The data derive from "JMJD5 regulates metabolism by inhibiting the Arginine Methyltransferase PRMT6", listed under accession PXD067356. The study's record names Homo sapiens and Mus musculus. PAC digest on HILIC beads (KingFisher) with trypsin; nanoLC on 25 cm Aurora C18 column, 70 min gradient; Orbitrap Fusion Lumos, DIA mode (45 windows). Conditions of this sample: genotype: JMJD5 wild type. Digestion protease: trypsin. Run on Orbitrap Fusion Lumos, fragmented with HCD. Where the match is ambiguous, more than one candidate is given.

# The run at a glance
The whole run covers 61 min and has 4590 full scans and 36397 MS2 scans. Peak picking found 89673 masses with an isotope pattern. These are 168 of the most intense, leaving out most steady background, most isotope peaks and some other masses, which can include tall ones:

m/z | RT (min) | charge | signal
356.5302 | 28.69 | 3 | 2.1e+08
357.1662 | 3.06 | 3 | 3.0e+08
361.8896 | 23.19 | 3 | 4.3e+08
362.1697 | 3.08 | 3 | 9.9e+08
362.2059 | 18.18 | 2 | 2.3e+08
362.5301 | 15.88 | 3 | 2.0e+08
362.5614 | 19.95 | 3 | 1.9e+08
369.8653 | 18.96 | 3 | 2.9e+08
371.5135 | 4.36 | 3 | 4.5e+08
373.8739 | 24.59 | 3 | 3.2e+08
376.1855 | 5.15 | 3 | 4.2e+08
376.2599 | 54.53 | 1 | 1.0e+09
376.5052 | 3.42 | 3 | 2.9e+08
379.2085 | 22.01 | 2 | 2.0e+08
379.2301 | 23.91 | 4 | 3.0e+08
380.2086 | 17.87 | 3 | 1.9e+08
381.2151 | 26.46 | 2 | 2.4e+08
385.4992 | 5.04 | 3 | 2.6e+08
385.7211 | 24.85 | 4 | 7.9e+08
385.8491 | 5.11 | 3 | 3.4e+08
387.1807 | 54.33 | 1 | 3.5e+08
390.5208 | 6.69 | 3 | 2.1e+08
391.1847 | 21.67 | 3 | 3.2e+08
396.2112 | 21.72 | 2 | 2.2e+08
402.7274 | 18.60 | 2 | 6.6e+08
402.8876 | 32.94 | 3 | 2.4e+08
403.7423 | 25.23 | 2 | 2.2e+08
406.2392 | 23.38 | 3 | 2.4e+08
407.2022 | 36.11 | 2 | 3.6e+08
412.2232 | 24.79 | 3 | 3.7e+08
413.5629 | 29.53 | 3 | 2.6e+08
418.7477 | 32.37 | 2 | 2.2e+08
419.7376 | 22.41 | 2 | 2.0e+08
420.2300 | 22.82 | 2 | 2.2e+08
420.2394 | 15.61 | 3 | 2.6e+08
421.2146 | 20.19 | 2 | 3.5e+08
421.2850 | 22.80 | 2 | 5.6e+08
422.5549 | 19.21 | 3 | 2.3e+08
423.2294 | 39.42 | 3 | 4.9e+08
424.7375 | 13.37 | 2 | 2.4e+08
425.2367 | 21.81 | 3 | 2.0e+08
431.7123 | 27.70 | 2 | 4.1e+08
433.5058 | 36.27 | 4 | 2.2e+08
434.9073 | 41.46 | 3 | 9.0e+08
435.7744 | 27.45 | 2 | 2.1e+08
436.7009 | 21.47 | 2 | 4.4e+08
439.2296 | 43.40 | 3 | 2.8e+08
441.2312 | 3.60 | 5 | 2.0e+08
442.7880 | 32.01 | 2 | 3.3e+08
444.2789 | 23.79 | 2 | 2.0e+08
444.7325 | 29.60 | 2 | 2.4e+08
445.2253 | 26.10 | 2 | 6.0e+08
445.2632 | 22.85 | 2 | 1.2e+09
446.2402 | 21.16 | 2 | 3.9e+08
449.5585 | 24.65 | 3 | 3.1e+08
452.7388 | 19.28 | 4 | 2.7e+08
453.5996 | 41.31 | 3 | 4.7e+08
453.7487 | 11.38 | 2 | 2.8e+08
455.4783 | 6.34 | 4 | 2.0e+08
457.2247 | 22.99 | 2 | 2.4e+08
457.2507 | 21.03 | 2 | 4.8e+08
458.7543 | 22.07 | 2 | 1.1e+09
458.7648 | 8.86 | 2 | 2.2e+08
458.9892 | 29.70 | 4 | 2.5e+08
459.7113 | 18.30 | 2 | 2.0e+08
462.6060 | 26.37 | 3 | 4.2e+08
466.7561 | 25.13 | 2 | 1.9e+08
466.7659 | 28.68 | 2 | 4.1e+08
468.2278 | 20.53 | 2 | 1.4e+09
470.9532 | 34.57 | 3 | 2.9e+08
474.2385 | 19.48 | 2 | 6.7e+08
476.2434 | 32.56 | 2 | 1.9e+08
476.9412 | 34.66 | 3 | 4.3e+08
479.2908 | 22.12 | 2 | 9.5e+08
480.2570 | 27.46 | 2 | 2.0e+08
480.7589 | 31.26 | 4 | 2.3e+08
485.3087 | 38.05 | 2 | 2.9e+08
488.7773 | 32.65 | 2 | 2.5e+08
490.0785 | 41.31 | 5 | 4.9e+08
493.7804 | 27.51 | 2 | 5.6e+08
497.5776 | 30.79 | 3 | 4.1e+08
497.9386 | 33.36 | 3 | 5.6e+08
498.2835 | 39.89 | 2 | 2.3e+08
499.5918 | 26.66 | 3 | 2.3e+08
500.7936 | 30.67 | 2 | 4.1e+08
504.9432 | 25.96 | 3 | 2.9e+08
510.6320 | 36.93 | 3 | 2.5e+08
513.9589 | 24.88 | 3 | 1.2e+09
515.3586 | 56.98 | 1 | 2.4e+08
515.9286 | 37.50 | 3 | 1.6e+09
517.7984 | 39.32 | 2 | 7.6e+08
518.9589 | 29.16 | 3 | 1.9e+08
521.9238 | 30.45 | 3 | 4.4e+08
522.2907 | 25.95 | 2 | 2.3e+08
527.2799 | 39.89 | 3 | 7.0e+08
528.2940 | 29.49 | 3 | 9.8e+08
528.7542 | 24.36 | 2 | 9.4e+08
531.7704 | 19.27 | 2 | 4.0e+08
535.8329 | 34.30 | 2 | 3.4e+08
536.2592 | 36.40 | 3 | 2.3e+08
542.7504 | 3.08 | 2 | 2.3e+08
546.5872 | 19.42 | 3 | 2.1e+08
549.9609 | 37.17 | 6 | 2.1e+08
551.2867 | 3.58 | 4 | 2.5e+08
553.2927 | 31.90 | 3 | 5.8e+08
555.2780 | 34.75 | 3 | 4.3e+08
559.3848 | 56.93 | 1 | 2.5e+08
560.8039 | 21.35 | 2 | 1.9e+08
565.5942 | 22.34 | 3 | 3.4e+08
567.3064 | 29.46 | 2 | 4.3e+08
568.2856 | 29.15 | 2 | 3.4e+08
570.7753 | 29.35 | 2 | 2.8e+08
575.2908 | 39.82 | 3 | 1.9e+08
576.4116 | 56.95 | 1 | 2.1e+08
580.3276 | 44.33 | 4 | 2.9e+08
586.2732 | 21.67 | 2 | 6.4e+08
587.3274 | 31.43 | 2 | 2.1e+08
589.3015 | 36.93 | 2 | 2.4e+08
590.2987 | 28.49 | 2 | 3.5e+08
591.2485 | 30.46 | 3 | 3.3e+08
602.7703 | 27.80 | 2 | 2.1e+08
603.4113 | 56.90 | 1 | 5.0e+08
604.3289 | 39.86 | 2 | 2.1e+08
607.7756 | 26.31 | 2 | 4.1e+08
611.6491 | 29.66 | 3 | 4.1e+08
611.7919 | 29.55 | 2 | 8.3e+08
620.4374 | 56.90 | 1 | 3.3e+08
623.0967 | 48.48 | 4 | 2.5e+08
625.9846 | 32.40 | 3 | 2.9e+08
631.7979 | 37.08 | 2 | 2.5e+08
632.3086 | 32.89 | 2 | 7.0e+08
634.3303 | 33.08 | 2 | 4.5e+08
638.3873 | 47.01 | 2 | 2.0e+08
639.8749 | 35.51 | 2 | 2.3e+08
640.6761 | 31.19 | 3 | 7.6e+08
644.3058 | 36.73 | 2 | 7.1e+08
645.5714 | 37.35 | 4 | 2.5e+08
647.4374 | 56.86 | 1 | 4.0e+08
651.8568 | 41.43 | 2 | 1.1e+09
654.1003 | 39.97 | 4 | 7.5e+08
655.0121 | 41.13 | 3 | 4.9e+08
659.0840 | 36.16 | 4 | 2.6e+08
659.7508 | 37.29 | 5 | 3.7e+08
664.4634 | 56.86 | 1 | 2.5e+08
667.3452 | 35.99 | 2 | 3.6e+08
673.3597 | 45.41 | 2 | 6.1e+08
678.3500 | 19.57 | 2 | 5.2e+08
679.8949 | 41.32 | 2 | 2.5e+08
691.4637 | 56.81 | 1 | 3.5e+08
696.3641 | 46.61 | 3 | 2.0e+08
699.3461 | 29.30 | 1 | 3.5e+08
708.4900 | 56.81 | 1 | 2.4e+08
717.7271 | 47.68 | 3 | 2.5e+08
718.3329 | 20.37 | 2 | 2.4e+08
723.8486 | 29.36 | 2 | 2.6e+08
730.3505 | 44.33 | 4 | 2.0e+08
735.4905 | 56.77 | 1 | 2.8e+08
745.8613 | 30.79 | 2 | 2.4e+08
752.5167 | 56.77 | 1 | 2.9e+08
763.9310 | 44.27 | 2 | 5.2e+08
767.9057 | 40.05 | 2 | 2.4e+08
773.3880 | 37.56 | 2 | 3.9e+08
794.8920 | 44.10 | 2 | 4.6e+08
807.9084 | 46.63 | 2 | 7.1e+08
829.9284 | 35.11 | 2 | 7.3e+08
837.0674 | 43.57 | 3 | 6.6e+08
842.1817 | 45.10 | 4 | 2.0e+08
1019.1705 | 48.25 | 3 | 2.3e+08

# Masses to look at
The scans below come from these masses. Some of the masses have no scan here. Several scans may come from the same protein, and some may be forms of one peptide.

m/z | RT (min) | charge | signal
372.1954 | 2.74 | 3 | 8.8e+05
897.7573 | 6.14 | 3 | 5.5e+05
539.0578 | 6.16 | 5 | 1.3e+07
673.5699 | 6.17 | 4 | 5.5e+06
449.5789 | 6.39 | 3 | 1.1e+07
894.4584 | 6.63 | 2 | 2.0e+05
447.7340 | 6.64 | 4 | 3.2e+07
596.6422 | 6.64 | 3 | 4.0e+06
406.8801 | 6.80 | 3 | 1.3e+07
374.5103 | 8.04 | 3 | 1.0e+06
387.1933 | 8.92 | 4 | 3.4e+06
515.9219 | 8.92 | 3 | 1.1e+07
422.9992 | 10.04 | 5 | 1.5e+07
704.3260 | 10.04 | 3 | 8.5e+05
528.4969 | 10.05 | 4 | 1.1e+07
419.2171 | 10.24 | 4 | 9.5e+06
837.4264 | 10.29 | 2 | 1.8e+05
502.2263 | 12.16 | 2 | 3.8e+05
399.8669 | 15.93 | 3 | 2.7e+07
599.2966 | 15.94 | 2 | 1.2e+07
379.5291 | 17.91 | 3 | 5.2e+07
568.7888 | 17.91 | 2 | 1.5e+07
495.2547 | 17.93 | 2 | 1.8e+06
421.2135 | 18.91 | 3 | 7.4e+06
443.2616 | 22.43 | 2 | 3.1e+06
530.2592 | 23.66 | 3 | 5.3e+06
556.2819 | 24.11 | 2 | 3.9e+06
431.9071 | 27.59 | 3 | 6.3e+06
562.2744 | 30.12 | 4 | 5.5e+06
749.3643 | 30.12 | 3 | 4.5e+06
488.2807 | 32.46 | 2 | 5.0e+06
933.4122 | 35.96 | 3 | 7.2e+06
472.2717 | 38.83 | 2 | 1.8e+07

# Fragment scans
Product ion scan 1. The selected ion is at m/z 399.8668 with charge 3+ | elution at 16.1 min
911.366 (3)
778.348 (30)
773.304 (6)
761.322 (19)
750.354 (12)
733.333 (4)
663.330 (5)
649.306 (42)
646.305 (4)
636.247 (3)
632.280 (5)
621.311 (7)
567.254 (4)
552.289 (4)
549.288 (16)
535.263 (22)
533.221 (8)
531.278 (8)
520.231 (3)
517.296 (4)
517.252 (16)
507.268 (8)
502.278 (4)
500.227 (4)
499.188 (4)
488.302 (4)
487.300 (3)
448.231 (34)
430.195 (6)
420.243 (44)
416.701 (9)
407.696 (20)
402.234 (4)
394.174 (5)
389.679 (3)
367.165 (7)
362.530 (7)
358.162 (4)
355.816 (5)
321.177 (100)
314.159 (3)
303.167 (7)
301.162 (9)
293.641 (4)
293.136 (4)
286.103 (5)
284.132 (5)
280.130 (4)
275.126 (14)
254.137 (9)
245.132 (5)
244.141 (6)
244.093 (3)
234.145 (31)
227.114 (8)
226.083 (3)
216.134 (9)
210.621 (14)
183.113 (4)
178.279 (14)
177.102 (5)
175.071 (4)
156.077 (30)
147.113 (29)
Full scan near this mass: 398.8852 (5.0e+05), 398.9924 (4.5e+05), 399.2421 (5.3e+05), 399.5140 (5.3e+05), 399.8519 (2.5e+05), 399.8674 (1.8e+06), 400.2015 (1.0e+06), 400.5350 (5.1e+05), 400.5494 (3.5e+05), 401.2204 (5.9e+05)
Peak labels: y1 +K (147.113), y2 +S (234.145), y3 +S (321.177), y4 +V (420.243), y5 +E (549.288), y6 +N (663.330), b2 +SR (244.141), b3 +G (301.162), b4 +F (448.231), b5 +S (535.263), b6 +N (649.306), b7 +E (778.348), b7^2 (389.679), y2-18 (216.134), y3-18 (303.167), y4-18 (402.234), y5-18 (531.278), y6-17 (646.305), y7-17 (733.333), b2-17 (227.114), b3-17 (284.132), b5-18 (517.252), b6-17 (632.280), b7-17 (761.322), a5 (507.268), a6 (621.311), a7 (750.354), SS internal (175.071), NE-18 internal (226.083), NE internal (244.093), SNEV internal (430.195)
Sequence: SRGFSNEVSSK
Confidence: 0.99
Protein: Nuclear speckle splicing regulatory protein 1 (NSRP1, Q9H0G5)

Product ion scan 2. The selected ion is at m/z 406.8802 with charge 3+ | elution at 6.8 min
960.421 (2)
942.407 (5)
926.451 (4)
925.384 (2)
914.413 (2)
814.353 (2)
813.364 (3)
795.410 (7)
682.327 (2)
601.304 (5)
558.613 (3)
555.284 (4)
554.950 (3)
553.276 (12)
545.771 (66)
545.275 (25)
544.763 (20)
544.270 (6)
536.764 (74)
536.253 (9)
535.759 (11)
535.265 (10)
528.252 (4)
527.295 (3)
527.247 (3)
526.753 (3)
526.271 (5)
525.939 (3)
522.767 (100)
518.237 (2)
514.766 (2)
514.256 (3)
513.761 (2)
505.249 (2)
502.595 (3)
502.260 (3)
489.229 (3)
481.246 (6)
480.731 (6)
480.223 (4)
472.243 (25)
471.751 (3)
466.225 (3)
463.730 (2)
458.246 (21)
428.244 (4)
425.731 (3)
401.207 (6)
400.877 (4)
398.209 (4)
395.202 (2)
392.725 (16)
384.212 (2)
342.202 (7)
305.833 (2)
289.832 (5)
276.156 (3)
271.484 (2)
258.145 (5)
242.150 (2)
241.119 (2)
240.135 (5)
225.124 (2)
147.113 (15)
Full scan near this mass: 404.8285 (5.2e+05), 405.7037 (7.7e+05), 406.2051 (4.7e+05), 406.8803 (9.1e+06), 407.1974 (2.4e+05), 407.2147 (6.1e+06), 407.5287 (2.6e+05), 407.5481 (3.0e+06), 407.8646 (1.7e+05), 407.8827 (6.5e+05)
Peak labels: y1 +K (147.113), y2 +E (276.156), y8^2 (553.276), b2 +IQ (242.150), b4 +RE (527.295), b5^2 +R (342.202), b7^2 +EM (472.243), b8^2 +E (536.764), y2-18 (258.145), y7-17^2 (480.731), y8-18^2 (544.270), y8-17^2 (544.763), b2-17 (225.124), b6-17 (795.410), b6-17^2 (398.209), b7-17 (926.451), b7-17^2 (463.730), b8-17^2 (528.252), parent-18^3 (400.877), parent-17^3 (401.207)
Sequence: IQREREMEK
Confidence: 0.99
Protein: Nuclear speckle splicing regulatory protein 1 (NSRP1, Q9H0G5)

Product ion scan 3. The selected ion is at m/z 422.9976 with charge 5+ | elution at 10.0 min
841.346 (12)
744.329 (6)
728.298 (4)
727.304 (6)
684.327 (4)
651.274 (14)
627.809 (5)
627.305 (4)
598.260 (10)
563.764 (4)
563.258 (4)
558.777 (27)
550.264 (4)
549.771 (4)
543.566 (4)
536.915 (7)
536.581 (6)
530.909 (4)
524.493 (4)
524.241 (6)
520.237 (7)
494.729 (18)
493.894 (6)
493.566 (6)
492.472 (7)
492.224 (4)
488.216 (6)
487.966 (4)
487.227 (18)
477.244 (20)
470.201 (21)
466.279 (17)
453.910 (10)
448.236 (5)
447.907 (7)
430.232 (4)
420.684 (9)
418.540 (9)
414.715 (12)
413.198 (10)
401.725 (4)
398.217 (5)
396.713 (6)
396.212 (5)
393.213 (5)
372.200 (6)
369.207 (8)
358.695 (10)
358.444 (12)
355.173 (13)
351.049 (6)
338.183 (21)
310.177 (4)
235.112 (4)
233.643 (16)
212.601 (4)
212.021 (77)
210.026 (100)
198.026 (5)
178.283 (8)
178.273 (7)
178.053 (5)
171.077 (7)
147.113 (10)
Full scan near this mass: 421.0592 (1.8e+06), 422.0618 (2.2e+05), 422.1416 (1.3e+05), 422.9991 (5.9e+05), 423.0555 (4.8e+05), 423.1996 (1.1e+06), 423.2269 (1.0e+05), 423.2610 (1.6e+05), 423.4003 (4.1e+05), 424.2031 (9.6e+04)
Peak labels: y1 +K (147.113), y3 +YR (466.279), y3^2 (233.643), y5^2 +RD (369.207), y7^2 +TD (477.244), y8^2 +Y (558.777), y9^2 +H (627.305), y9^3 (418.540), y10^2 +N (684.327), b3 +QSR (372.200), b4 +D (487.227), b6 +QE (744.329), y8-18^2 (549.771), y8-17^2 (550.264), b3-17 (355.173), b4-17 (470.201), b4-18^2 (235.112), b5-17 (598.260), b6-17 (727.304), b7-17 (841.346), b7-18^2 (420.684), y9^2 M+1 (627.809)
Sequence: QSRDQENHYTDRDYRK
Confidence: 0.99
Protein: Nuclear speckle splicing regulatory protein 1 (NSRP1, Q9H0G5)

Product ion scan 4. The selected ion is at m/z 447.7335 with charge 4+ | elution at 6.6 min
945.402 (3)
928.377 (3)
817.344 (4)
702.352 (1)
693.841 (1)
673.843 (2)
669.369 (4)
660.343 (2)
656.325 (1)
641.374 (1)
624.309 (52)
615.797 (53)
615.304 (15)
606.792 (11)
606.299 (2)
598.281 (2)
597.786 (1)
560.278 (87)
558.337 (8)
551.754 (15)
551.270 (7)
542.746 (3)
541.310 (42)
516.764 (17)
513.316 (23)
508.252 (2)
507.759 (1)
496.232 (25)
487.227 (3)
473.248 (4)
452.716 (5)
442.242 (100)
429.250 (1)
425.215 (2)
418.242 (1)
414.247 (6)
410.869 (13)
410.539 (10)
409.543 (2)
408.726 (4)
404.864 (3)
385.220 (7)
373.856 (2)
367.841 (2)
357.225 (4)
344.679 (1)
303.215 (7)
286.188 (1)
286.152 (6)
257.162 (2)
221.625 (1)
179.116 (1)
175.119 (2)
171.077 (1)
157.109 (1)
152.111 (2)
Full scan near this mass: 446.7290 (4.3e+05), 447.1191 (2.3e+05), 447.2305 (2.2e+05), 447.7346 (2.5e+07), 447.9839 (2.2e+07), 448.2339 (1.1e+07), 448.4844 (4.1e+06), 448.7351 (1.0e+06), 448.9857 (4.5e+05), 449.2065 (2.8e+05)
Peak labels: y2 +RK (303.215), y2^2 (152.111), y3 +D (418.242), y5 +NQ (660.343), y6^2 +R (408.726), y7^2 +E (473.248), y8^2 +S (516.764), y9^2 +S (560.278), y9^3 (373.856), y10^2 +Q (624.309), y11^2 +V (673.843), y12^2 +G (702.352), b2 +RE (286.152), b3 +V (385.220), b4 +G (442.242), b4^2 (221.625), b5 +V (541.310), b6 +Q (669.369), y2-17 (286.188), y8-18^2 (507.759), y8-17^2 (508.252), y9-18^2 (551.270), y10-18^2 (615.304), y10-17^2 (615.797), y12-17^2 (693.841), b4-17 (425.215), a3 (357.225), a4 (414.247), a5 (513.316), a6 (641.374), SERN internal (487.227)
Sequence: REVGVQSSERNQDRK
Confidence: 0.99
Protein: Nuclear speckle splicing regulatory protein 1 (NSRP1, Q9H0G5)

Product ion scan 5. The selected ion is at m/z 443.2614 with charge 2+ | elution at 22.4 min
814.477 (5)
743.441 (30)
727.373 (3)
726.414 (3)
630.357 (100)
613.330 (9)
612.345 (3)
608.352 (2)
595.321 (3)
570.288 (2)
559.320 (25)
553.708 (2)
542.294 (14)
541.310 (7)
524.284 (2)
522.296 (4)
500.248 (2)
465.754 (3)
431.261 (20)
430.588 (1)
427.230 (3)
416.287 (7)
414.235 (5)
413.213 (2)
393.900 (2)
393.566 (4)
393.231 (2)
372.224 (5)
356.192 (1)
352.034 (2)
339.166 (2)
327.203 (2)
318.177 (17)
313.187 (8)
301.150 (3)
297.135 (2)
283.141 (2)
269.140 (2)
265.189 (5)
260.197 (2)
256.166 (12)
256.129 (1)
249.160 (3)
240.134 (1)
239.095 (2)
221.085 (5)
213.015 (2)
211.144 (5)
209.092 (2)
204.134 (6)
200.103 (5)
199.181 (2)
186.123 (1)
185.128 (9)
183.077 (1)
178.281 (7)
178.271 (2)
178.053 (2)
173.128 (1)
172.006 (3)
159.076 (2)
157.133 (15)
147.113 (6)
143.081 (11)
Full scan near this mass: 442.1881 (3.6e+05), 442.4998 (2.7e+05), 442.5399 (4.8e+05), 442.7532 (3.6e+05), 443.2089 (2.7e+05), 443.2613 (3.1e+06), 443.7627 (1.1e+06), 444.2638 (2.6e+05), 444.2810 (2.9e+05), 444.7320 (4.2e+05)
Peak labels: y1 +K (147.113), y2 +G (204.134), y3 +N (318.177), y4 +L (431.261), y5 +Q (559.320), y6 +A (630.357), y7 +I (743.441), y7^2 (372.224), y8 +A (814.477), b2 +AA (143.081), b3 +I (256.166), b4 +A (327.203), y2-18 (186.123), y3-17 (301.150), y4-17 (414.235), y5-17 (542.294), y6-17 (613.330), y7-17 (726.414), AI-28 internal (157.133), AI internal (185.128), AQ internal (200.103), IAQ internal (313.187), QLN internal (356.192), QLNG internal (413.213), AQLN internal (427.230)
Sequence: AAIAQLNGK
Confidence: 0.99
Protein: RNA-binding protein 14 (RBM14, Q96PK6)

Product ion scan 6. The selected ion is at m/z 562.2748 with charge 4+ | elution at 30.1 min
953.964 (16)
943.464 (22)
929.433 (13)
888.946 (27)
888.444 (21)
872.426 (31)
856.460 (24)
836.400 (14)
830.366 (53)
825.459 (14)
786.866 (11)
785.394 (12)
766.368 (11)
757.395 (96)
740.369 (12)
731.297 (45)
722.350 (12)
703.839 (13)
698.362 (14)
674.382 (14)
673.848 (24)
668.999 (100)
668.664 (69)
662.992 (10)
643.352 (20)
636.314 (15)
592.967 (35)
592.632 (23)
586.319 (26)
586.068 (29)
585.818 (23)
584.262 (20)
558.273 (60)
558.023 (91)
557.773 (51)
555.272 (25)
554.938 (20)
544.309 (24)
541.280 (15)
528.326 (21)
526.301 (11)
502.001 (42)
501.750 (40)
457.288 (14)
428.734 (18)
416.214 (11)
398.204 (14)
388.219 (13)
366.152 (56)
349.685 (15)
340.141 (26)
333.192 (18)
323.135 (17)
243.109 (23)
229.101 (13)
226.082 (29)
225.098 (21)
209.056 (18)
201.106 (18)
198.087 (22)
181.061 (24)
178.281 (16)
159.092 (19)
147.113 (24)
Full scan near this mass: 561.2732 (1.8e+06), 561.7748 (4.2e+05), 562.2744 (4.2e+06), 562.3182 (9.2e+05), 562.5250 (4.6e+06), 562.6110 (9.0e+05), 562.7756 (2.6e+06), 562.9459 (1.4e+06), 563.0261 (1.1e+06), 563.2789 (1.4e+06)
Peak labels: y1 +K (147.113), y2 +W (333.192), y5 +HEV (698.362), y5^2 (349.685), y6 +S (785.394), y7 +S (872.426), y8 +A (943.464), y14^3 (554.938), y15^2 +I (888.444), y15^3 (592.632), y16^2 +M (953.964), y16^3 (636.314), y17^3 +P (668.664), y17^4 (501.750), b2 +QN (243.109), b2-18 (225.098), b2-17 (226.082), b3-17 (323.135), b13-18^2 (722.350), parent-18^4 (557.773), parent-17^4 (558.023), Imm-W (159.092), y17^4 M+1 (502.001), y14^3 M+1 (555.272), parent-17^4 M+1 (558.273), y15^3 M+1 (592.967), y17^3 M+1 (668.999), y15^2 M+1 (888.946)
Sequence: QNPMIQRNSSFASSHEVWK
Confidence: 0.99
Protein: DNA-directed RNA polymerase III subunit RPC6 (POLR3F, Q9H1D9)

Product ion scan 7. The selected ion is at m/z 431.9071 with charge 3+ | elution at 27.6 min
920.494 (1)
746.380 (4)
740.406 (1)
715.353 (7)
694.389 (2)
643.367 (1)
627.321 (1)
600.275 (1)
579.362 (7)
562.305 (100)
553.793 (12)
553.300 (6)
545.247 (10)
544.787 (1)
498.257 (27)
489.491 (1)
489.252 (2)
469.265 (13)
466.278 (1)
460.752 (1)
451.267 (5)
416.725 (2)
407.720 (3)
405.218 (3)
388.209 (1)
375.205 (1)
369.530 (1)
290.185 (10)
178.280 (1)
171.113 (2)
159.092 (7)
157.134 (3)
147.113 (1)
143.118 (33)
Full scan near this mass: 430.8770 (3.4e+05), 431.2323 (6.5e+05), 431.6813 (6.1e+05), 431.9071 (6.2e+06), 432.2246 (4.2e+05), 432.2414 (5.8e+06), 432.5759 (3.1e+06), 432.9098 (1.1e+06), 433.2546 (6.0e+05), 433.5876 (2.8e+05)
Peak labels: y1 +K (147.113), y3 +RY (466.278), y4 +I (579.362), y4^2 (290.185), y5 +D (694.389), y7^2 +SR (469.265), y8^2 +W (562.305), y8^3 (375.205), b2 +GI (171.113), b6 (715.353), y7-17 (920.494), y7-17^2 (460.752), y8-18^2 (553.300), y8-17^2 (553.793), a2 (143.118), WSRD internal (545.247), Imm-W (159.092)
Sequence: GIWSRDIRYK
Confidence: 0.99
Protein: DNA-directed RNA polymerase III subunit RPC6 (POLR3F, Q9H1D9)

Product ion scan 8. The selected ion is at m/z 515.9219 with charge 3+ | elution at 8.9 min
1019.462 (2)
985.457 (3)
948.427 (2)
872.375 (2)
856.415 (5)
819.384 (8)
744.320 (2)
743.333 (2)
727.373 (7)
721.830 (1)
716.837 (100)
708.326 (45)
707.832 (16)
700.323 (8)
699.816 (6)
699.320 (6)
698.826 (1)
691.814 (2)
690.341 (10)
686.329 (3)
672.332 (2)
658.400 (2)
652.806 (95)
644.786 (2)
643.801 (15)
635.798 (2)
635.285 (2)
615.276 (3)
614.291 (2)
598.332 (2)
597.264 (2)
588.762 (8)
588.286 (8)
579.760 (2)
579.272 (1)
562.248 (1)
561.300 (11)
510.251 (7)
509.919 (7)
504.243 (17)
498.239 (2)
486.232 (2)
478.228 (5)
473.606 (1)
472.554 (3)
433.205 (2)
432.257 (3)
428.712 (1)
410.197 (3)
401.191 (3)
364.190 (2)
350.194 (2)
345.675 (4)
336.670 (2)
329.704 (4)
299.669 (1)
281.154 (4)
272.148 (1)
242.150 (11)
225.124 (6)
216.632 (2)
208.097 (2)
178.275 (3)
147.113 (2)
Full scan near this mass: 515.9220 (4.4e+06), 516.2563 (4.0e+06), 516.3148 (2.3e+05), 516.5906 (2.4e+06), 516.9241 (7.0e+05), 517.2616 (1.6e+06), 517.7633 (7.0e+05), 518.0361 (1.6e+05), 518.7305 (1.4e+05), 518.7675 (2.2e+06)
Peak labels: y1 +K (147.113), y3 +RE (432.257), y3^2 (216.632), y4 +E (561.300), y4^2 (281.154), y5 +E (690.341), y5^2 (345.675), y6 +E (819.384), y6^2 (410.197), y7 +E (948.427), y8 +A (1019.462), y9^2 +R (588.286), y10^2 +E (652.806), y11^2 +Q (716.837), y11^3 (478.228), b2 +LQ (242.150), b5 +ERA (598.332), b5^2 (299.669), b6 +E (727.373), b6^2 (364.190), b7 +E (856.415), b7^2 (428.712), b8 +E (985.457), b11^2 +ERE (700.323), y4-18^2 (272.148), y5-18 (672.332), y5-18^2 (336.670), y6-18^2 (401.191), y10-18^2 (643.801), y11-18^2 (707.832), y11-17^2 (708.326), b2-17 (225.124), b11-17^2 (691.814), parent-18^3 (509.919), parent-17^3 (510.251), ERAE internal (486.232)
Sequence: LQERAEEEEREK
Confidence: 0.99
Protein: Nuclear speckle splicing regulatory protein 1 (NSRP1, Q9H0G5)

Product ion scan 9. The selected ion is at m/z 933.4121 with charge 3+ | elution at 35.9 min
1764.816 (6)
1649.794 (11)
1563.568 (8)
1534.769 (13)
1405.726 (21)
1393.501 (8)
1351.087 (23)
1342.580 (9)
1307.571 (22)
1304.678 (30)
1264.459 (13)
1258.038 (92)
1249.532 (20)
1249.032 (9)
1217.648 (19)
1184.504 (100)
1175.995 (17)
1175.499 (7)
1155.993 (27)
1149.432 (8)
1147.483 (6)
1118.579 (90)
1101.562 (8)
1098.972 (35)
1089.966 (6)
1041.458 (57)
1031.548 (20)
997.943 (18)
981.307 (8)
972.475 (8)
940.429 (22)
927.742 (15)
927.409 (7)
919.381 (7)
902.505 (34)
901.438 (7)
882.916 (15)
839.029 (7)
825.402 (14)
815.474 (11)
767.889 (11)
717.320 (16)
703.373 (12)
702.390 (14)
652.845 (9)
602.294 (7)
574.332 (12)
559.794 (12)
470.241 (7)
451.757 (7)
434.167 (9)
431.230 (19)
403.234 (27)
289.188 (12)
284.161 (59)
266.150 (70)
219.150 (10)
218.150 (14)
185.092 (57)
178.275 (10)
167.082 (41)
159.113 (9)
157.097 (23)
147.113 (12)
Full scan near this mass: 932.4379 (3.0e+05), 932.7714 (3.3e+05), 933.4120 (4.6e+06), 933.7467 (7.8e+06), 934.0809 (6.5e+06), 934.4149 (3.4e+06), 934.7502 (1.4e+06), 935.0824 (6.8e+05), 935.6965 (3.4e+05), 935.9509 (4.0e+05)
Peak labels: y1 +K (147.113), y2 +A (218.150), y3 +A (289.188), y5 +RE (574.332), y6 +Q (702.390), y7 +L (815.474), y8 +S (902.505), y8^2 (451.757), y9 +E (1031.548), y10 +S (1118.579), y10^2 (559.794), y11 +V (1217.648), y12 +S (1304.678), y12^2 (652.845), y13 +T (1405.726), y13^2 (703.373), y14 +E (1534.769), y14^2 (767.889), y15 +D (1649.794), y15^2 (825.402), y16 +D (1764.816), y16^2 (882.916), y17^2 +D (940.429), y18^2 +D (997.943), y19^2 +S (1041.458), y20^2 +D (1098.972), y21^2 +N (1155.993), y22^2 +G (1184.504), y23^2 +F (1258.038), y23^3 (839.029), y24^2 +V (1307.571), y25^2 +S (1351.087), b2 +PS (185.092), b3 +V (284.161), b4 +F (431.230), b6 +GN (602.294), b7 +D (717.320), b9 +SD (919.381), b11 +DD (1149.432), b12 +D (1264.459), b13 +E (1393.501), y10-17 (1101.562), y20-18^2 (1089.966), y21-17^2 (1147.483), y22-18^2 (1175.499), y22-17^2 (1175.995), y23-18^2 (1249.032), y23-17^2 (1249.532), y25-17^2 (1342.580), b2-18 (167.082), b3-18 (266.150), b5-18 (470.241), b15-18 (1563.568), a2 (157.097), a4 (403.234), parent-18^3 (927.409), parent-17^3 (927.742), FGND internal (434.167)
Sequence: PSVFGNDSDDDDETSVSESLQREAAK
Confidence: 0.99
Protein: Nuclear speckle splicing regulatory protein 1 (NSRP1, Q9H0G5)

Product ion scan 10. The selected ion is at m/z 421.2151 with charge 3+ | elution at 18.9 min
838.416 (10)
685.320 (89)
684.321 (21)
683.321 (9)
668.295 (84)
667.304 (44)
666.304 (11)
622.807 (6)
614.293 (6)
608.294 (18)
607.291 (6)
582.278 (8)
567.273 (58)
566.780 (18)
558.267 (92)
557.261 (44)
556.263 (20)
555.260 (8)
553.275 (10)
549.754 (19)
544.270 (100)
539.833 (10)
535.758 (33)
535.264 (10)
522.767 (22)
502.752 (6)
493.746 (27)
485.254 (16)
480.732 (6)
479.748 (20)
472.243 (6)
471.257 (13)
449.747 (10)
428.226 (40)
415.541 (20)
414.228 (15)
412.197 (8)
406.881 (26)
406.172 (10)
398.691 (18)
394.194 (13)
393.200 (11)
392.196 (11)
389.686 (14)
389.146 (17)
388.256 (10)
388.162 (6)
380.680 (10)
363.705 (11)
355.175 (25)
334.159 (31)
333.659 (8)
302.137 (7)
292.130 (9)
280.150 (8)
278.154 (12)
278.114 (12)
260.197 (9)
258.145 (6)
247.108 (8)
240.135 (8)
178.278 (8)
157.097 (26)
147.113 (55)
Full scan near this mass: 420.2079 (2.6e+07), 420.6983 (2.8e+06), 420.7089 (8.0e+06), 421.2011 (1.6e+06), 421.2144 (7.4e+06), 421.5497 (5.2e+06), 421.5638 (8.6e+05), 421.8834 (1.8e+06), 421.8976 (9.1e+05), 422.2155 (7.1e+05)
Against scan 2, this peptide measures about 43.00 Da heavier. Recurring here: that scan's y1 and y8^2. Shifted by that mass, divided by the ion's charge: that scan's b5^2 to 363.705, b7^2 to 493.746, b8^2 to 558.267.
Peak labels: y1 +K (147.113), y8^2 (553.275), b1 +[Carbamyl]-I (157.097), b5^2 (363.705), b6^2 +E (428.226), b7^2 +M (493.746), b8^2 +E (558.267), y2-18 (258.145), y7-17^2 (480.732), y8-18^2 (544.270), b6-17 (838.416), b8-17^2 (549.754), parent-17^3 (415.541)
Sequence: [Carbamyl]-IQREREMEK
Confidence: 0.85
Other contenders: something unlisted [0.15]
Protein: Nuclear speckle splicing regulatory protein 1 (NSRP1, Q9H0G5)

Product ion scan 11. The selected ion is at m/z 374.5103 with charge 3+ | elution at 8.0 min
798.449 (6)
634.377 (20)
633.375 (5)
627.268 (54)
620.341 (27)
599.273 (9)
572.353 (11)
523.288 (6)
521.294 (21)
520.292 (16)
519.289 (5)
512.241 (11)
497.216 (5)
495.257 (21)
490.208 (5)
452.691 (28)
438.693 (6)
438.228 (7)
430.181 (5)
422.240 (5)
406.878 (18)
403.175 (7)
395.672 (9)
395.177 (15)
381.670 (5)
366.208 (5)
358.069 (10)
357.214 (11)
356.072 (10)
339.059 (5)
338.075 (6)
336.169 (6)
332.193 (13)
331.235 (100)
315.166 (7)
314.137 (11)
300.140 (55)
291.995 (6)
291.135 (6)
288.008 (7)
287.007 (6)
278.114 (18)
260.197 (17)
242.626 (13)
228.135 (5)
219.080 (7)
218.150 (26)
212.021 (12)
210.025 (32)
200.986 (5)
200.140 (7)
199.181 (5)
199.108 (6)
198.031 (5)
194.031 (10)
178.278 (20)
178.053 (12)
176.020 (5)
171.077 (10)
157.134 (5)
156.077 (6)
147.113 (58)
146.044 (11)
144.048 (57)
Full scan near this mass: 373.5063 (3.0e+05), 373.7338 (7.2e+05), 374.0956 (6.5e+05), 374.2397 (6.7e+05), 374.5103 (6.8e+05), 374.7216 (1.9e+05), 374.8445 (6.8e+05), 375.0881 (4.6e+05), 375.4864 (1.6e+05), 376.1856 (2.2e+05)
Peak labels: y1 +K (147.113), y2 +A (218.150), y3 +N (332.193), y4 +Y (495.257), y7^2 +RSH (438.228), y8^3 +M (336.169), b3 +DMR (403.175), b4 +S (490.208), b5 +H (627.268), b5^2 (314.137), b6^2 +Y (395.672), b7^2 +N (452.691), y2-18 (200.140), y3-17 (315.166), a2 (219.080), a5 (599.273), MRSH internal (512.241)
Sequence: DMRSHYNAK
Confidence: 0.99
Protein: Zinc finger and BTB domain-containing protein 1 (ZBTB1, Q9Y2K1)

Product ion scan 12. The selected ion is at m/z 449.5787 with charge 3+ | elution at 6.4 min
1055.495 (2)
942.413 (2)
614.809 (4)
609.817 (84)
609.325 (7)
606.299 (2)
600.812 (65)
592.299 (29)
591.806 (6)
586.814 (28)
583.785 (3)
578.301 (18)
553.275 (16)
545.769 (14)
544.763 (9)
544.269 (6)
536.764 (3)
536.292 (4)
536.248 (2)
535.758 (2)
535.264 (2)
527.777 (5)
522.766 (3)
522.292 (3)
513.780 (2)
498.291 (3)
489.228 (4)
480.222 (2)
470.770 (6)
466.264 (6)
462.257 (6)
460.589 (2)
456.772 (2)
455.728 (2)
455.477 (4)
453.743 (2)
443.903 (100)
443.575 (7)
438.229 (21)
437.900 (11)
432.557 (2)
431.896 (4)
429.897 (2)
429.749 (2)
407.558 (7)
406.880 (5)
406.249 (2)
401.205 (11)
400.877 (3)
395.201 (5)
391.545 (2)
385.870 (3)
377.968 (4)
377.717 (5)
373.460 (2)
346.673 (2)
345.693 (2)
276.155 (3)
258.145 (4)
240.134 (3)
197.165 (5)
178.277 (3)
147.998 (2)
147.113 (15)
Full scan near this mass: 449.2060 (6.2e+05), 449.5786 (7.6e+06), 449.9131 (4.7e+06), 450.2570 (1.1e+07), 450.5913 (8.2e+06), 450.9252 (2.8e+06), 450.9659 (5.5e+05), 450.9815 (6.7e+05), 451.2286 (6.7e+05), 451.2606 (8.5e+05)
Compared with scan 2, this peptide measures about 128.10 Da heavier. The peaks in common include that scan's y1, y2 and y8^2. Shifted by that mass, divided by the ion's charge: scan 2's b5^2 to 406.249 (b6^2 here), b7^2 to 536.292 (b8^2 here), b8^2 to 600.812 (b9^2 here).
Peak labels: y1 +K (147.113), y2 +E (276.155), y5^2 +REM (346.673), y8^2 +QRE (553.275), y9^2 +I (609.817), y9^3 (406.880), b6^2 (406.249), b7^2 +E (470.770), b8^2 +M (536.292), b9^2 +E (600.812), y2-18 (258.145), y8-18^2 (544.269), y8-17^2 (544.763), b7-17^2 (462.257), b8-17^2 (527.777), b9-18^2 (591.806), b9-17^2 (592.299), parent-18^3 (443.575), parent-17^3 (443.903)
Sequence: KIQREREMEK
Confidence: 0.99
Protein: Nuclear speckle splicing regulatory protein 1 (NSRP1, Q9H0G5)

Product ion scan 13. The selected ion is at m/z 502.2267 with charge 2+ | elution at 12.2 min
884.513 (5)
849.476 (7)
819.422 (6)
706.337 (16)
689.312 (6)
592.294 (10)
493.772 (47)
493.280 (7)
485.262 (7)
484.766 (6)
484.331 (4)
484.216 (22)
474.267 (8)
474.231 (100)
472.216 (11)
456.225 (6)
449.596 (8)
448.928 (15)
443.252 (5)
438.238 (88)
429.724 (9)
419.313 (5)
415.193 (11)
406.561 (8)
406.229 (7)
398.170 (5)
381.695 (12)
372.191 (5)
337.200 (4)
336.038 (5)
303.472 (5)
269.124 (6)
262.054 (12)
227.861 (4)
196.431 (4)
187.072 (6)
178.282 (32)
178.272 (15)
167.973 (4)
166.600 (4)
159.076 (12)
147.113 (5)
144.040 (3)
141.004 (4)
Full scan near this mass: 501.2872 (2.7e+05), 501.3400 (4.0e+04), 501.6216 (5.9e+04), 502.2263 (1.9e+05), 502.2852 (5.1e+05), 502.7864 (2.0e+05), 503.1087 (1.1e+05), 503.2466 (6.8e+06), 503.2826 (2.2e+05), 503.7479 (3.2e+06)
Peak labels: none made
Sequence: no reliable match

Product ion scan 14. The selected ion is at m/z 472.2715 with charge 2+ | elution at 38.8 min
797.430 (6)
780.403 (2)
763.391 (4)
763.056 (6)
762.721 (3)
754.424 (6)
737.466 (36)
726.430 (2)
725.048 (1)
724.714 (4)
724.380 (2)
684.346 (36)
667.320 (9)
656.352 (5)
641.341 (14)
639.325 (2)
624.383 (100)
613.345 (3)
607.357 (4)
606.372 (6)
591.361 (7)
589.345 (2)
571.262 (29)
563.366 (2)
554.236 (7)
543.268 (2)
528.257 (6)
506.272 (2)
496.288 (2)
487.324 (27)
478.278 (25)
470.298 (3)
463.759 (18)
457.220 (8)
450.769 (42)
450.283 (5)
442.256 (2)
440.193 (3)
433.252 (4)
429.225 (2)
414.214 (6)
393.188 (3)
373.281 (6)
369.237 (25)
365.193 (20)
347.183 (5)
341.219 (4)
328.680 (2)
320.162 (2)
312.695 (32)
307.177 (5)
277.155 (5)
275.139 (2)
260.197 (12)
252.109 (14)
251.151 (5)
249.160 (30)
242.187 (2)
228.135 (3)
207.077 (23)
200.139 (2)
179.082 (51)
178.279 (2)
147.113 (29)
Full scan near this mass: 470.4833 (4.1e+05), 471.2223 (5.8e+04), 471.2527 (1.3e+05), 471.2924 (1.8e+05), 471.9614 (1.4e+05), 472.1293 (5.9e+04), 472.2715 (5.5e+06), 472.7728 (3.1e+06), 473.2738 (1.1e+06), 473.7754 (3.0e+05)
Peak labels: y1 +K (147.113), y2 +L (260.197), y3 +L (373.281), y4 +N (487.324), y5 +H (624.383), y5^2 (312.695), y6 +I (737.466), y6^2 (369.237), b1 +[Carbamyl]-Y (207.077), b2 +I (320.162), b3 +H (457.220), b4 +N (571.262), b5 +L (684.346), b6 +L (797.430), y2-18 (242.187), y4-17 (470.298), y5-17 (607.357), b4-17 (554.236), b5-17 (667.320), b6-17 (780.403), a1 (179.082), a3 (429.225), a4 (543.268), a5 (656.352), parent-17^2 (463.759), NL-28 internal (200.139), NL internal (228.135), IH internal (251.151), HN internal (252.109), NLL internal (341.219), IHN internal (365.193), IHNL internal (478.278)
Sequence: [Carbamyl]-YIHNLLK
Confidence: 0.90
Protein: Nuclear speckle splicing regulatory protein 1 (NSRP1, Q9H0G5) (or a close relative)

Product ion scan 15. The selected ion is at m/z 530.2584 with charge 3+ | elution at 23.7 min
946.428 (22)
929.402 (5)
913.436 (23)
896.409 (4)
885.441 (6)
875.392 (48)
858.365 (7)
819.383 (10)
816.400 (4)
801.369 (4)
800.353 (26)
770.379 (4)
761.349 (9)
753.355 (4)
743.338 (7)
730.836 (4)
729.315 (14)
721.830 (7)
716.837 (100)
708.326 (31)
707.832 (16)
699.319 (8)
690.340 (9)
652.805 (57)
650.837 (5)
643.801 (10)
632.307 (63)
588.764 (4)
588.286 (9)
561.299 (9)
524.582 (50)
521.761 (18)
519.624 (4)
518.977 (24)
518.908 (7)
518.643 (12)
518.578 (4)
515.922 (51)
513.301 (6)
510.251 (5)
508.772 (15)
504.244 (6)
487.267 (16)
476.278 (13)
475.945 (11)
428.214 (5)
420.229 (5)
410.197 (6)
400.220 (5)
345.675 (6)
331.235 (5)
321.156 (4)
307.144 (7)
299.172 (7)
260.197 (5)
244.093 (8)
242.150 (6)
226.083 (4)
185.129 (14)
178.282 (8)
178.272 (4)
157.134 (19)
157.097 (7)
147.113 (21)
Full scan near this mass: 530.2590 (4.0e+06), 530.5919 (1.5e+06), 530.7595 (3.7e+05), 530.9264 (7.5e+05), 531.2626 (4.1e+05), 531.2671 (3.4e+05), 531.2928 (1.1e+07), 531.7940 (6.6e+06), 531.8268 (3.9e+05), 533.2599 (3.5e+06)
Relative to scan 8, this peptide measures about 43.01 Da heavier. Recurring here: scan 8's y4, y5, y5^2, y6, y6^2, y9^2, y10^2 and y11^2. Shifted by that mass, divided by the ion's charge: scan 8's b6 to 770.379, b11^2 to 721.830.
Peak labels: y1 +K (147.113), y4 +ERE (561.299), y5 +E (690.340), y5^2 (345.675), y6 +E (819.383), y6^2 (410.197), y9^2 +RAE (588.286), y10^2 +E (652.805), y11^2 +Q (716.837), b1 +[Carbamyl]-L (157.097), b6 (770.379), b11^2 (721.830), y6-18 (801.369), y10-18^2 (643.801), y11-18^2 (707.832), y11-17^2 (708.326), b6-17 (753.355), parent-17^3 (524.582)
Sequence: [Carbamyl]-LQERAEEEEREK
Confidence: 0.85
Other contenders: something unlisted [0.15]
Protein: Nuclear speckle splicing regulatory protein 1 (NSRP1, Q9H0G5)

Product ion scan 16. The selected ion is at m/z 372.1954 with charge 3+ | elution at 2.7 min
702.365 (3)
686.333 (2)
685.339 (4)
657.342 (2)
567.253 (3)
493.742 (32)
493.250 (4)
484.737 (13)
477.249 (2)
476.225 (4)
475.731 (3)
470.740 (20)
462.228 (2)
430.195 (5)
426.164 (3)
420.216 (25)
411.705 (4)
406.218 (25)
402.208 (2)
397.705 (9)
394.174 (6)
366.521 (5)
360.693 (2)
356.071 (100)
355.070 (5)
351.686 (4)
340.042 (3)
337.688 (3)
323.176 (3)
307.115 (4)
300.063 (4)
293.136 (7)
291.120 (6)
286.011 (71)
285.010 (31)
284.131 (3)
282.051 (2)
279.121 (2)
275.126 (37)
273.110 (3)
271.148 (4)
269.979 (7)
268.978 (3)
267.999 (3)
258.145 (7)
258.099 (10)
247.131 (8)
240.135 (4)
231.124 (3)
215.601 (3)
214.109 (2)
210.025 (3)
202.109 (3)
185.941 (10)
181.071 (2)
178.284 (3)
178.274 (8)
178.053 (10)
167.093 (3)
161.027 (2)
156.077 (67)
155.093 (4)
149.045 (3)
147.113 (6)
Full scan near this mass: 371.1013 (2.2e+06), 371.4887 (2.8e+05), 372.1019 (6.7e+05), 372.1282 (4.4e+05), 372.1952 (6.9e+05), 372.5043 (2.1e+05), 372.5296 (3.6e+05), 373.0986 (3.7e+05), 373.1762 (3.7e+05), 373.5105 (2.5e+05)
Peak labels: y1 +K (147.113), b4 (402.208), b6^2 +SR (323.176), b7 +G (702.365), b7^2 (351.686), b8^2 +H (420.216), b9^2 +E (484.737), y2-18 (258.145), y8-17^2 (477.249), b7-17 (685.339), b8-17^2 (411.705), b9-18^2 (475.731), b9-17^2 (476.225), parent-17^3 (366.521)
Sequence: GSRTSRGHEK
Confidence: 0.90
Protein: Nuclear speckle splicing regulatory protein 1 (NSRP1, Q9H0G5)

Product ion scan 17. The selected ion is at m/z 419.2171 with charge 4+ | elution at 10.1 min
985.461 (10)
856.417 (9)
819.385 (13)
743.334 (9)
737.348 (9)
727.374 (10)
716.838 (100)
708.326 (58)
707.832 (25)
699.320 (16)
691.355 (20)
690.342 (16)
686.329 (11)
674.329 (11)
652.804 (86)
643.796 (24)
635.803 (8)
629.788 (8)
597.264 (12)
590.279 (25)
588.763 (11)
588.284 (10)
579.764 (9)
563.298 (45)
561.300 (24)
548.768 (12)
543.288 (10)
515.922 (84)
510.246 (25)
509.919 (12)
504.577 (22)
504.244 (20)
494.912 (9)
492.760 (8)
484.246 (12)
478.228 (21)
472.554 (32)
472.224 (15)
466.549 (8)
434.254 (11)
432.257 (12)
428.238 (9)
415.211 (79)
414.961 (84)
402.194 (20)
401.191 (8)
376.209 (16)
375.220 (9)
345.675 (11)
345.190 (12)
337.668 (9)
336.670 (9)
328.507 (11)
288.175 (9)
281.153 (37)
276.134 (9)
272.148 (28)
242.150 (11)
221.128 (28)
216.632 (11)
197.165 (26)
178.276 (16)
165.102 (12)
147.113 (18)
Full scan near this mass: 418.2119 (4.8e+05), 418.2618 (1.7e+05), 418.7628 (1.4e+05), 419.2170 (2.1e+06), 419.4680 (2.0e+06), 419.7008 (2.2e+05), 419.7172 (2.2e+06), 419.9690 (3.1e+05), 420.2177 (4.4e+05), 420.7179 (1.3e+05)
Compared with scan 8, the neutral mass is about 128.10 Da heavier. Shared peaks include scan 8's y4^2, y5, y5^2, y6, y9^2, y10^2, y11^2 and y11^3. Moved by the same mass, divided by the ion's charge: scan 8's b6^2 to 428.238 (b7^2 here), b7^2 to 492.760 (b8^2 here).
Peak labels: y1 +K (147.113), y3 +RE (432.257), y3^2 (216.632), y4 +E (561.300), y4^2 (281.153), y5 +E (690.342), y5^2 (345.675), y6 +E (819.385), y9^2 +RAE (588.284), y10^2 +E (652.804), y11^2 +Q (716.838), y11^3 (478.228), y12^3 +L (515.922), b7^2 (428.238), b8^2 +E (492.760), b12^3 (509.919), y4-18 (543.288), y4-18^2 (272.148), y5-18^2 (336.670), y6-18^2 (401.191), y11-18^2 (707.832), y11-17^2 (708.326), b8-17^2 (484.246), b9-17^2 (548.768), parent-17^4 (414.961), LQ internal (242.150), parent-17^4 M+1 (415.211)
Sequence: KLQERAEEEEREK
Confidence: 0.99
Protein: Nuclear speckle splicing regulatory protein 1 (NSRP1, Q9H0G5)

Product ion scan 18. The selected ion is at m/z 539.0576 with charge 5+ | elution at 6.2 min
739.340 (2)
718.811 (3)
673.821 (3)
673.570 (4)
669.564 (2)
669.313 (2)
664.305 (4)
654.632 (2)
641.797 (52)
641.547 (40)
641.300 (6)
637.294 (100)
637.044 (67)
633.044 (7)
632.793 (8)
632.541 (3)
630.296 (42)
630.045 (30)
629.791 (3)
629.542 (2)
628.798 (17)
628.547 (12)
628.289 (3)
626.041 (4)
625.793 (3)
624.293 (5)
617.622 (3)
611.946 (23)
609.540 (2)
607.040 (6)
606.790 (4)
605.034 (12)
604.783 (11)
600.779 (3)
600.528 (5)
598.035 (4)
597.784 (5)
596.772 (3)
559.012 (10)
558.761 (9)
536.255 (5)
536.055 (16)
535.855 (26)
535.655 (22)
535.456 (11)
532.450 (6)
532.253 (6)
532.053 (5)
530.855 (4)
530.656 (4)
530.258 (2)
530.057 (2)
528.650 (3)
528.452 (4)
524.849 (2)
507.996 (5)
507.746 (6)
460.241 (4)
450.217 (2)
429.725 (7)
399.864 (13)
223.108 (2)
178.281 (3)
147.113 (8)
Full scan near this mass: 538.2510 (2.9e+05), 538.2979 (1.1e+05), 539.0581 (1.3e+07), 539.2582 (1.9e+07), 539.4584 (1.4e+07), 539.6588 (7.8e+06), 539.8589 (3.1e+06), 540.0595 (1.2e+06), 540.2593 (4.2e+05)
Peak labels: y1 +K (147.113), y4 +PSE (460.241), y7^2 +QNR (429.725), b5 (664.305), b9^2 (596.772), b10^3 +R (450.217), b14^3 (611.946), b15^3 +Q (654.632), b8-18^2 (530.258), a2 (223.108), parent-18^5 (535.456), parent-17^5 (535.655), parent^4 (673.570), parent-17^5 M+1 (535.855), parent-17^5 M+2 (536.055), parent-17^5 M+3 (536.255), parent^4 M+1 (673.821)
Sequence: YSQREQERDRQQNDQNRPSEK
Confidence: 0.90
Protein: Nuclear speckle splicing regulatory protein 1 (NSRP1, Q9H0G5)

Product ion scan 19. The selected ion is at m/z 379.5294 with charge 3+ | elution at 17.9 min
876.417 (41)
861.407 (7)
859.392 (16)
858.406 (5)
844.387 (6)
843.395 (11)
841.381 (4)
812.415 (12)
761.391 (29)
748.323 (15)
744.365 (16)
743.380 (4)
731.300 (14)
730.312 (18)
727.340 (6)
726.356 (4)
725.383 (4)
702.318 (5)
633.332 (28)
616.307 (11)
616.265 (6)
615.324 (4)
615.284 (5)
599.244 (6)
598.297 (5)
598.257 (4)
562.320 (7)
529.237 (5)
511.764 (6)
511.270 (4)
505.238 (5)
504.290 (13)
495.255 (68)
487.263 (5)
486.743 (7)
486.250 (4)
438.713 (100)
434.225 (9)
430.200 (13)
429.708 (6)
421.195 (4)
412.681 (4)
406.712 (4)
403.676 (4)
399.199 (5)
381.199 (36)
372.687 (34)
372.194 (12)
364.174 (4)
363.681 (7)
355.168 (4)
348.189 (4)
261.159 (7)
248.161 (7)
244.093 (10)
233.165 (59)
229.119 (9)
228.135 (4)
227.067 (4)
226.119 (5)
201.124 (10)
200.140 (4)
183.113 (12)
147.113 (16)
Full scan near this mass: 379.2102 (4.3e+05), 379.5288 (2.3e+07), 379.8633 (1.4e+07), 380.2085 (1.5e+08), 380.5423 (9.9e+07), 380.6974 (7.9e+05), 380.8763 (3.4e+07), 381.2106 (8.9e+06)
Peak labels: y1 +K (147.113), y3 +SN (348.189), y4 +R (504.290), y5 +E (633.332), y6 +Q (761.391), y6^2 (381.199), y8^2 +LD (495.255), b2 +FL (261.159), b7 (876.417), b7^2 (438.713), y4-17 (487.263), y5-18 (615.324), y5-17 (616.307), y6-18 (743.380), y6-17 (744.365), y6-18^2 (372.194), y6-17^2 (372.687), y8-18^2 (486.250), y8-17^2 (486.743), b5-18 (615.284), b5-17 (616.265), b7-18 (858.406), b7-17 (859.392), b7-18^2 (429.708), b7-17^2 (430.200), a2 (233.165), LD-28 internal (201.124), LD internal (229.119), DQ internal (244.093), DQER internal (529.237)
Sequence: FLDQERSNK
Confidence: 0.99
Protein: Nuclear speckle splicing regulatory protein 1 (NSRP1, Q9H0G5)
Another precursor seems to contribute: VQVSYKGETK [z=3] - b2 (228.135), y2 (248.161), y4 (434.225), y5 (562.320), y6 (725.383), y7 (812.415)

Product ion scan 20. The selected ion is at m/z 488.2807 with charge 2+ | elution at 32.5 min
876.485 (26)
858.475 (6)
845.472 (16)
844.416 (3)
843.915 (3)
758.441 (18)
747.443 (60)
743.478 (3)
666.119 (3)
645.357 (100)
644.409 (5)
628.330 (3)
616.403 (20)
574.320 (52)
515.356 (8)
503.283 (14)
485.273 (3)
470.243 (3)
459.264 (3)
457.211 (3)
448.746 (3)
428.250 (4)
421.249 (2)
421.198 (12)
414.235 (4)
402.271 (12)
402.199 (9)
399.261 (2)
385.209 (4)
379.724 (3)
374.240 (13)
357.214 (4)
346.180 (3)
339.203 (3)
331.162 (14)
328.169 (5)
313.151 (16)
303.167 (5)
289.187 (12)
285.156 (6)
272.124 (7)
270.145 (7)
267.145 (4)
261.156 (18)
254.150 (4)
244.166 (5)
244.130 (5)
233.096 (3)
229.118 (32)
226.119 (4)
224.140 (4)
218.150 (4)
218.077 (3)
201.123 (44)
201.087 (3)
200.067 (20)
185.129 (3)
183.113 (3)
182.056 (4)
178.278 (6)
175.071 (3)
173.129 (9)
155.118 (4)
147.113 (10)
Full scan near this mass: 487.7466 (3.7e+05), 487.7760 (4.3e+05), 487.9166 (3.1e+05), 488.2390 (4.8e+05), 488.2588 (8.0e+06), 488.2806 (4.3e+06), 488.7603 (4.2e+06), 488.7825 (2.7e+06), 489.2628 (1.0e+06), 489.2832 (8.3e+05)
Peak labels: y1 +K (147.113), y2 +A (218.150), y3 +A (289.187), y4 +I (402.271), y5 +I (515.356), y6 +T (616.403), y7 +M (747.443), y8 +E (876.485), b2 +VE (229.118), y8-18 (858.475), a2 (201.123), MTI-18 internal (328.169), MTI internal (346.180), TIIA internal (399.261), MTII internal (459.264)
Sequence: VEMTIIAAK
Confidence: 0.99
Protein: DNA-directed RNA polymerase III subunit RPC6 (POLR3F, Q9H1D9)

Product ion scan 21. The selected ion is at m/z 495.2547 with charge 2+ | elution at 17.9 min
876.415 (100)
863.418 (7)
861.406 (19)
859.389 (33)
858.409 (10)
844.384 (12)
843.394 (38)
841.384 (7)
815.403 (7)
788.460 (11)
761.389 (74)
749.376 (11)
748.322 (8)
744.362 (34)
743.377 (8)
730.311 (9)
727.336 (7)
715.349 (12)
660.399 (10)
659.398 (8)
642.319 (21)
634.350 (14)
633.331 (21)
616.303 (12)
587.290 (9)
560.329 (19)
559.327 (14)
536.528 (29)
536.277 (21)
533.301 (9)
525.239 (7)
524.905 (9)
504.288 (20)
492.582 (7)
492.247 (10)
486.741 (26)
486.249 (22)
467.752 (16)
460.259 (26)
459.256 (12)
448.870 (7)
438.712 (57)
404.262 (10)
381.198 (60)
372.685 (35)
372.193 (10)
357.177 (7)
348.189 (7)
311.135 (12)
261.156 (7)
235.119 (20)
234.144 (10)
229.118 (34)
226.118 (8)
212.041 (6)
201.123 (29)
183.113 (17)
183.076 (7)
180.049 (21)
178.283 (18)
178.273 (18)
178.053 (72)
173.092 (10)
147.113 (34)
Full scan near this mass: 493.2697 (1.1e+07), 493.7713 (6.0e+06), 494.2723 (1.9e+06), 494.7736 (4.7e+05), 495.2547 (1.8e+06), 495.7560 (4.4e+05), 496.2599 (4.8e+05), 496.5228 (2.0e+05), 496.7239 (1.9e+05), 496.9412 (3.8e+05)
Against scan 19, the neutral mass is about 147.07 Da lighter. The two peak together, so the shorter may have broken off the longer in the ion source. Recurring here: that scan's y1, y3, y4, y5, y6 and y6^2.
Peak labels: y1 +K (147.113), y2 +N (261.156), y3 +S (348.189), y4 +R (504.288), y5 +E (633.331), y6 +Q (761.389), y6^2 (381.198), y7 +D (876.415), y7^2 (438.712), b2 +LD (229.118), b3 +Q (357.177), b5 +ER (642.319), b7 +SN (843.394), y5-17 (616.303), y6-18 (743.377), y6-17 (744.362), y6-18^2 (372.193), y6-17^2 (372.685), y7-18 (858.409), y7-17 (859.389), a2 (201.123), a7 (815.403), parent-18^2 (486.249), parent-17^2 (486.741)
Sequence: LDQERSNK
Confidence: 0.99
Protein: Nuclear speckle splicing regulatory protein 1 (NSRP1, Q9H0G5)

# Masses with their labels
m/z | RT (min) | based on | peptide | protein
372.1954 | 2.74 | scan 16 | GSRTSRGHEK | NSRP1
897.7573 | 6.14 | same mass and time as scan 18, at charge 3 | YSQREQERDRQQNDQNRPSEK | NSRP1
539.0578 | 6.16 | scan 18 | YSQREQERDRQQNDQNRPSEK | NSRP1
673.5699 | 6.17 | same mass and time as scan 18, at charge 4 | YSQREQERDRQQNDQNRPSEK | NSRP1
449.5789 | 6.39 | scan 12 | KIQREREMEK | NSRP1
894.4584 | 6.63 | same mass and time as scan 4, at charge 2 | REVGVQSSERNQDRK | NSRP1
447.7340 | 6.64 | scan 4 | REVGVQSSERNQDRK | NSRP1
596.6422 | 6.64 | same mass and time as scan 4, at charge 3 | REVGVQSSERNQDRK | NSRP1
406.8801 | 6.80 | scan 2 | IQREREMEK | NSRP1
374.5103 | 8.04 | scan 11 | DMRSHYNAK | ZBTB1
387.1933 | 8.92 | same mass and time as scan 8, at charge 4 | LQERAEEEEREK | NSRP1
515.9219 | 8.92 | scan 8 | LQERAEEEEREK | NSRP1
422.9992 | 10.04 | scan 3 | QSRDQENHYTDRDYRK | NSRP1
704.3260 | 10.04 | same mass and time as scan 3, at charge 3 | QSRDQENHYTDRDYRK | NSRP1
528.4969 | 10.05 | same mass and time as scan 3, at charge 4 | QSRDQENHYTDRDYRK | NSRP1
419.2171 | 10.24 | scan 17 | KLQERAEEEEREK | NSRP1
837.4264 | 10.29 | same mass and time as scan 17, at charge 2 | KLQERAEEEEREK | NSRP1
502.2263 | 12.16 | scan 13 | unlabelled | -
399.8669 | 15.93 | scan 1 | SRGFSNEVSSK | NSRP1
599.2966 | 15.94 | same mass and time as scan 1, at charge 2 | SRGFSNEVSSK | NSRP1
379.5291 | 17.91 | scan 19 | FLDQERSNK | NSRP1
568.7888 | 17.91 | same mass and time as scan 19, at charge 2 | FLDQERSNK | NSRP1
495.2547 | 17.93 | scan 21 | LDQERSNK | NSRP1
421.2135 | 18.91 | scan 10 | [Carbamyl]-IQREREMEK | NSRP1
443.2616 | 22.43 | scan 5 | AAIAQLNGK | RBM14
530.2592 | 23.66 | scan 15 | [Carbamyl]-LQERAEEEEREK | NSRP1
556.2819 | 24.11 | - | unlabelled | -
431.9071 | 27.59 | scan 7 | GIWSRDIRYK | POLR3F
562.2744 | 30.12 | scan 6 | QNPMIQRNSSFASSHEVWK | POLR3F
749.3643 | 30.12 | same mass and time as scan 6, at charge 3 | QNPMIQRNSSFASSHEVWK | POLR3F
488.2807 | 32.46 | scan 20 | VEMTIIAAK | POLR3F
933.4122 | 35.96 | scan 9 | PSVFGNDSDDDDETSVSESLQREAAK | NSRP1
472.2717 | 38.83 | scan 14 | [Carbamyl]-YIHNLLK | NSRP1 (or a close relative)

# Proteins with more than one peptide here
- Scans 1, 2, 3, 4, 8, 9, 10, 12, 14, 15, 16, 17, 18, 19 and 21: 13 peptides of Nuclear speckle splicing regulatory protein 1 (NSRP1, Q9H0G5). These scans cover residues 26-51, 103-109, 125-134, 151-163, 214-224, 306-315, 324-339, 387-407, 440-454 and 466-474 of its 558 residues. 1 of the peptides could also come from a close relative.
- Scans 6, 7 and 20: 3 peptides of DNA-directed RNA polymerase III subunit RPC6 (POLR3F, Q9H1D9). These scans cover residues 106-115, 200-218 and 248-256 of its 316 residues.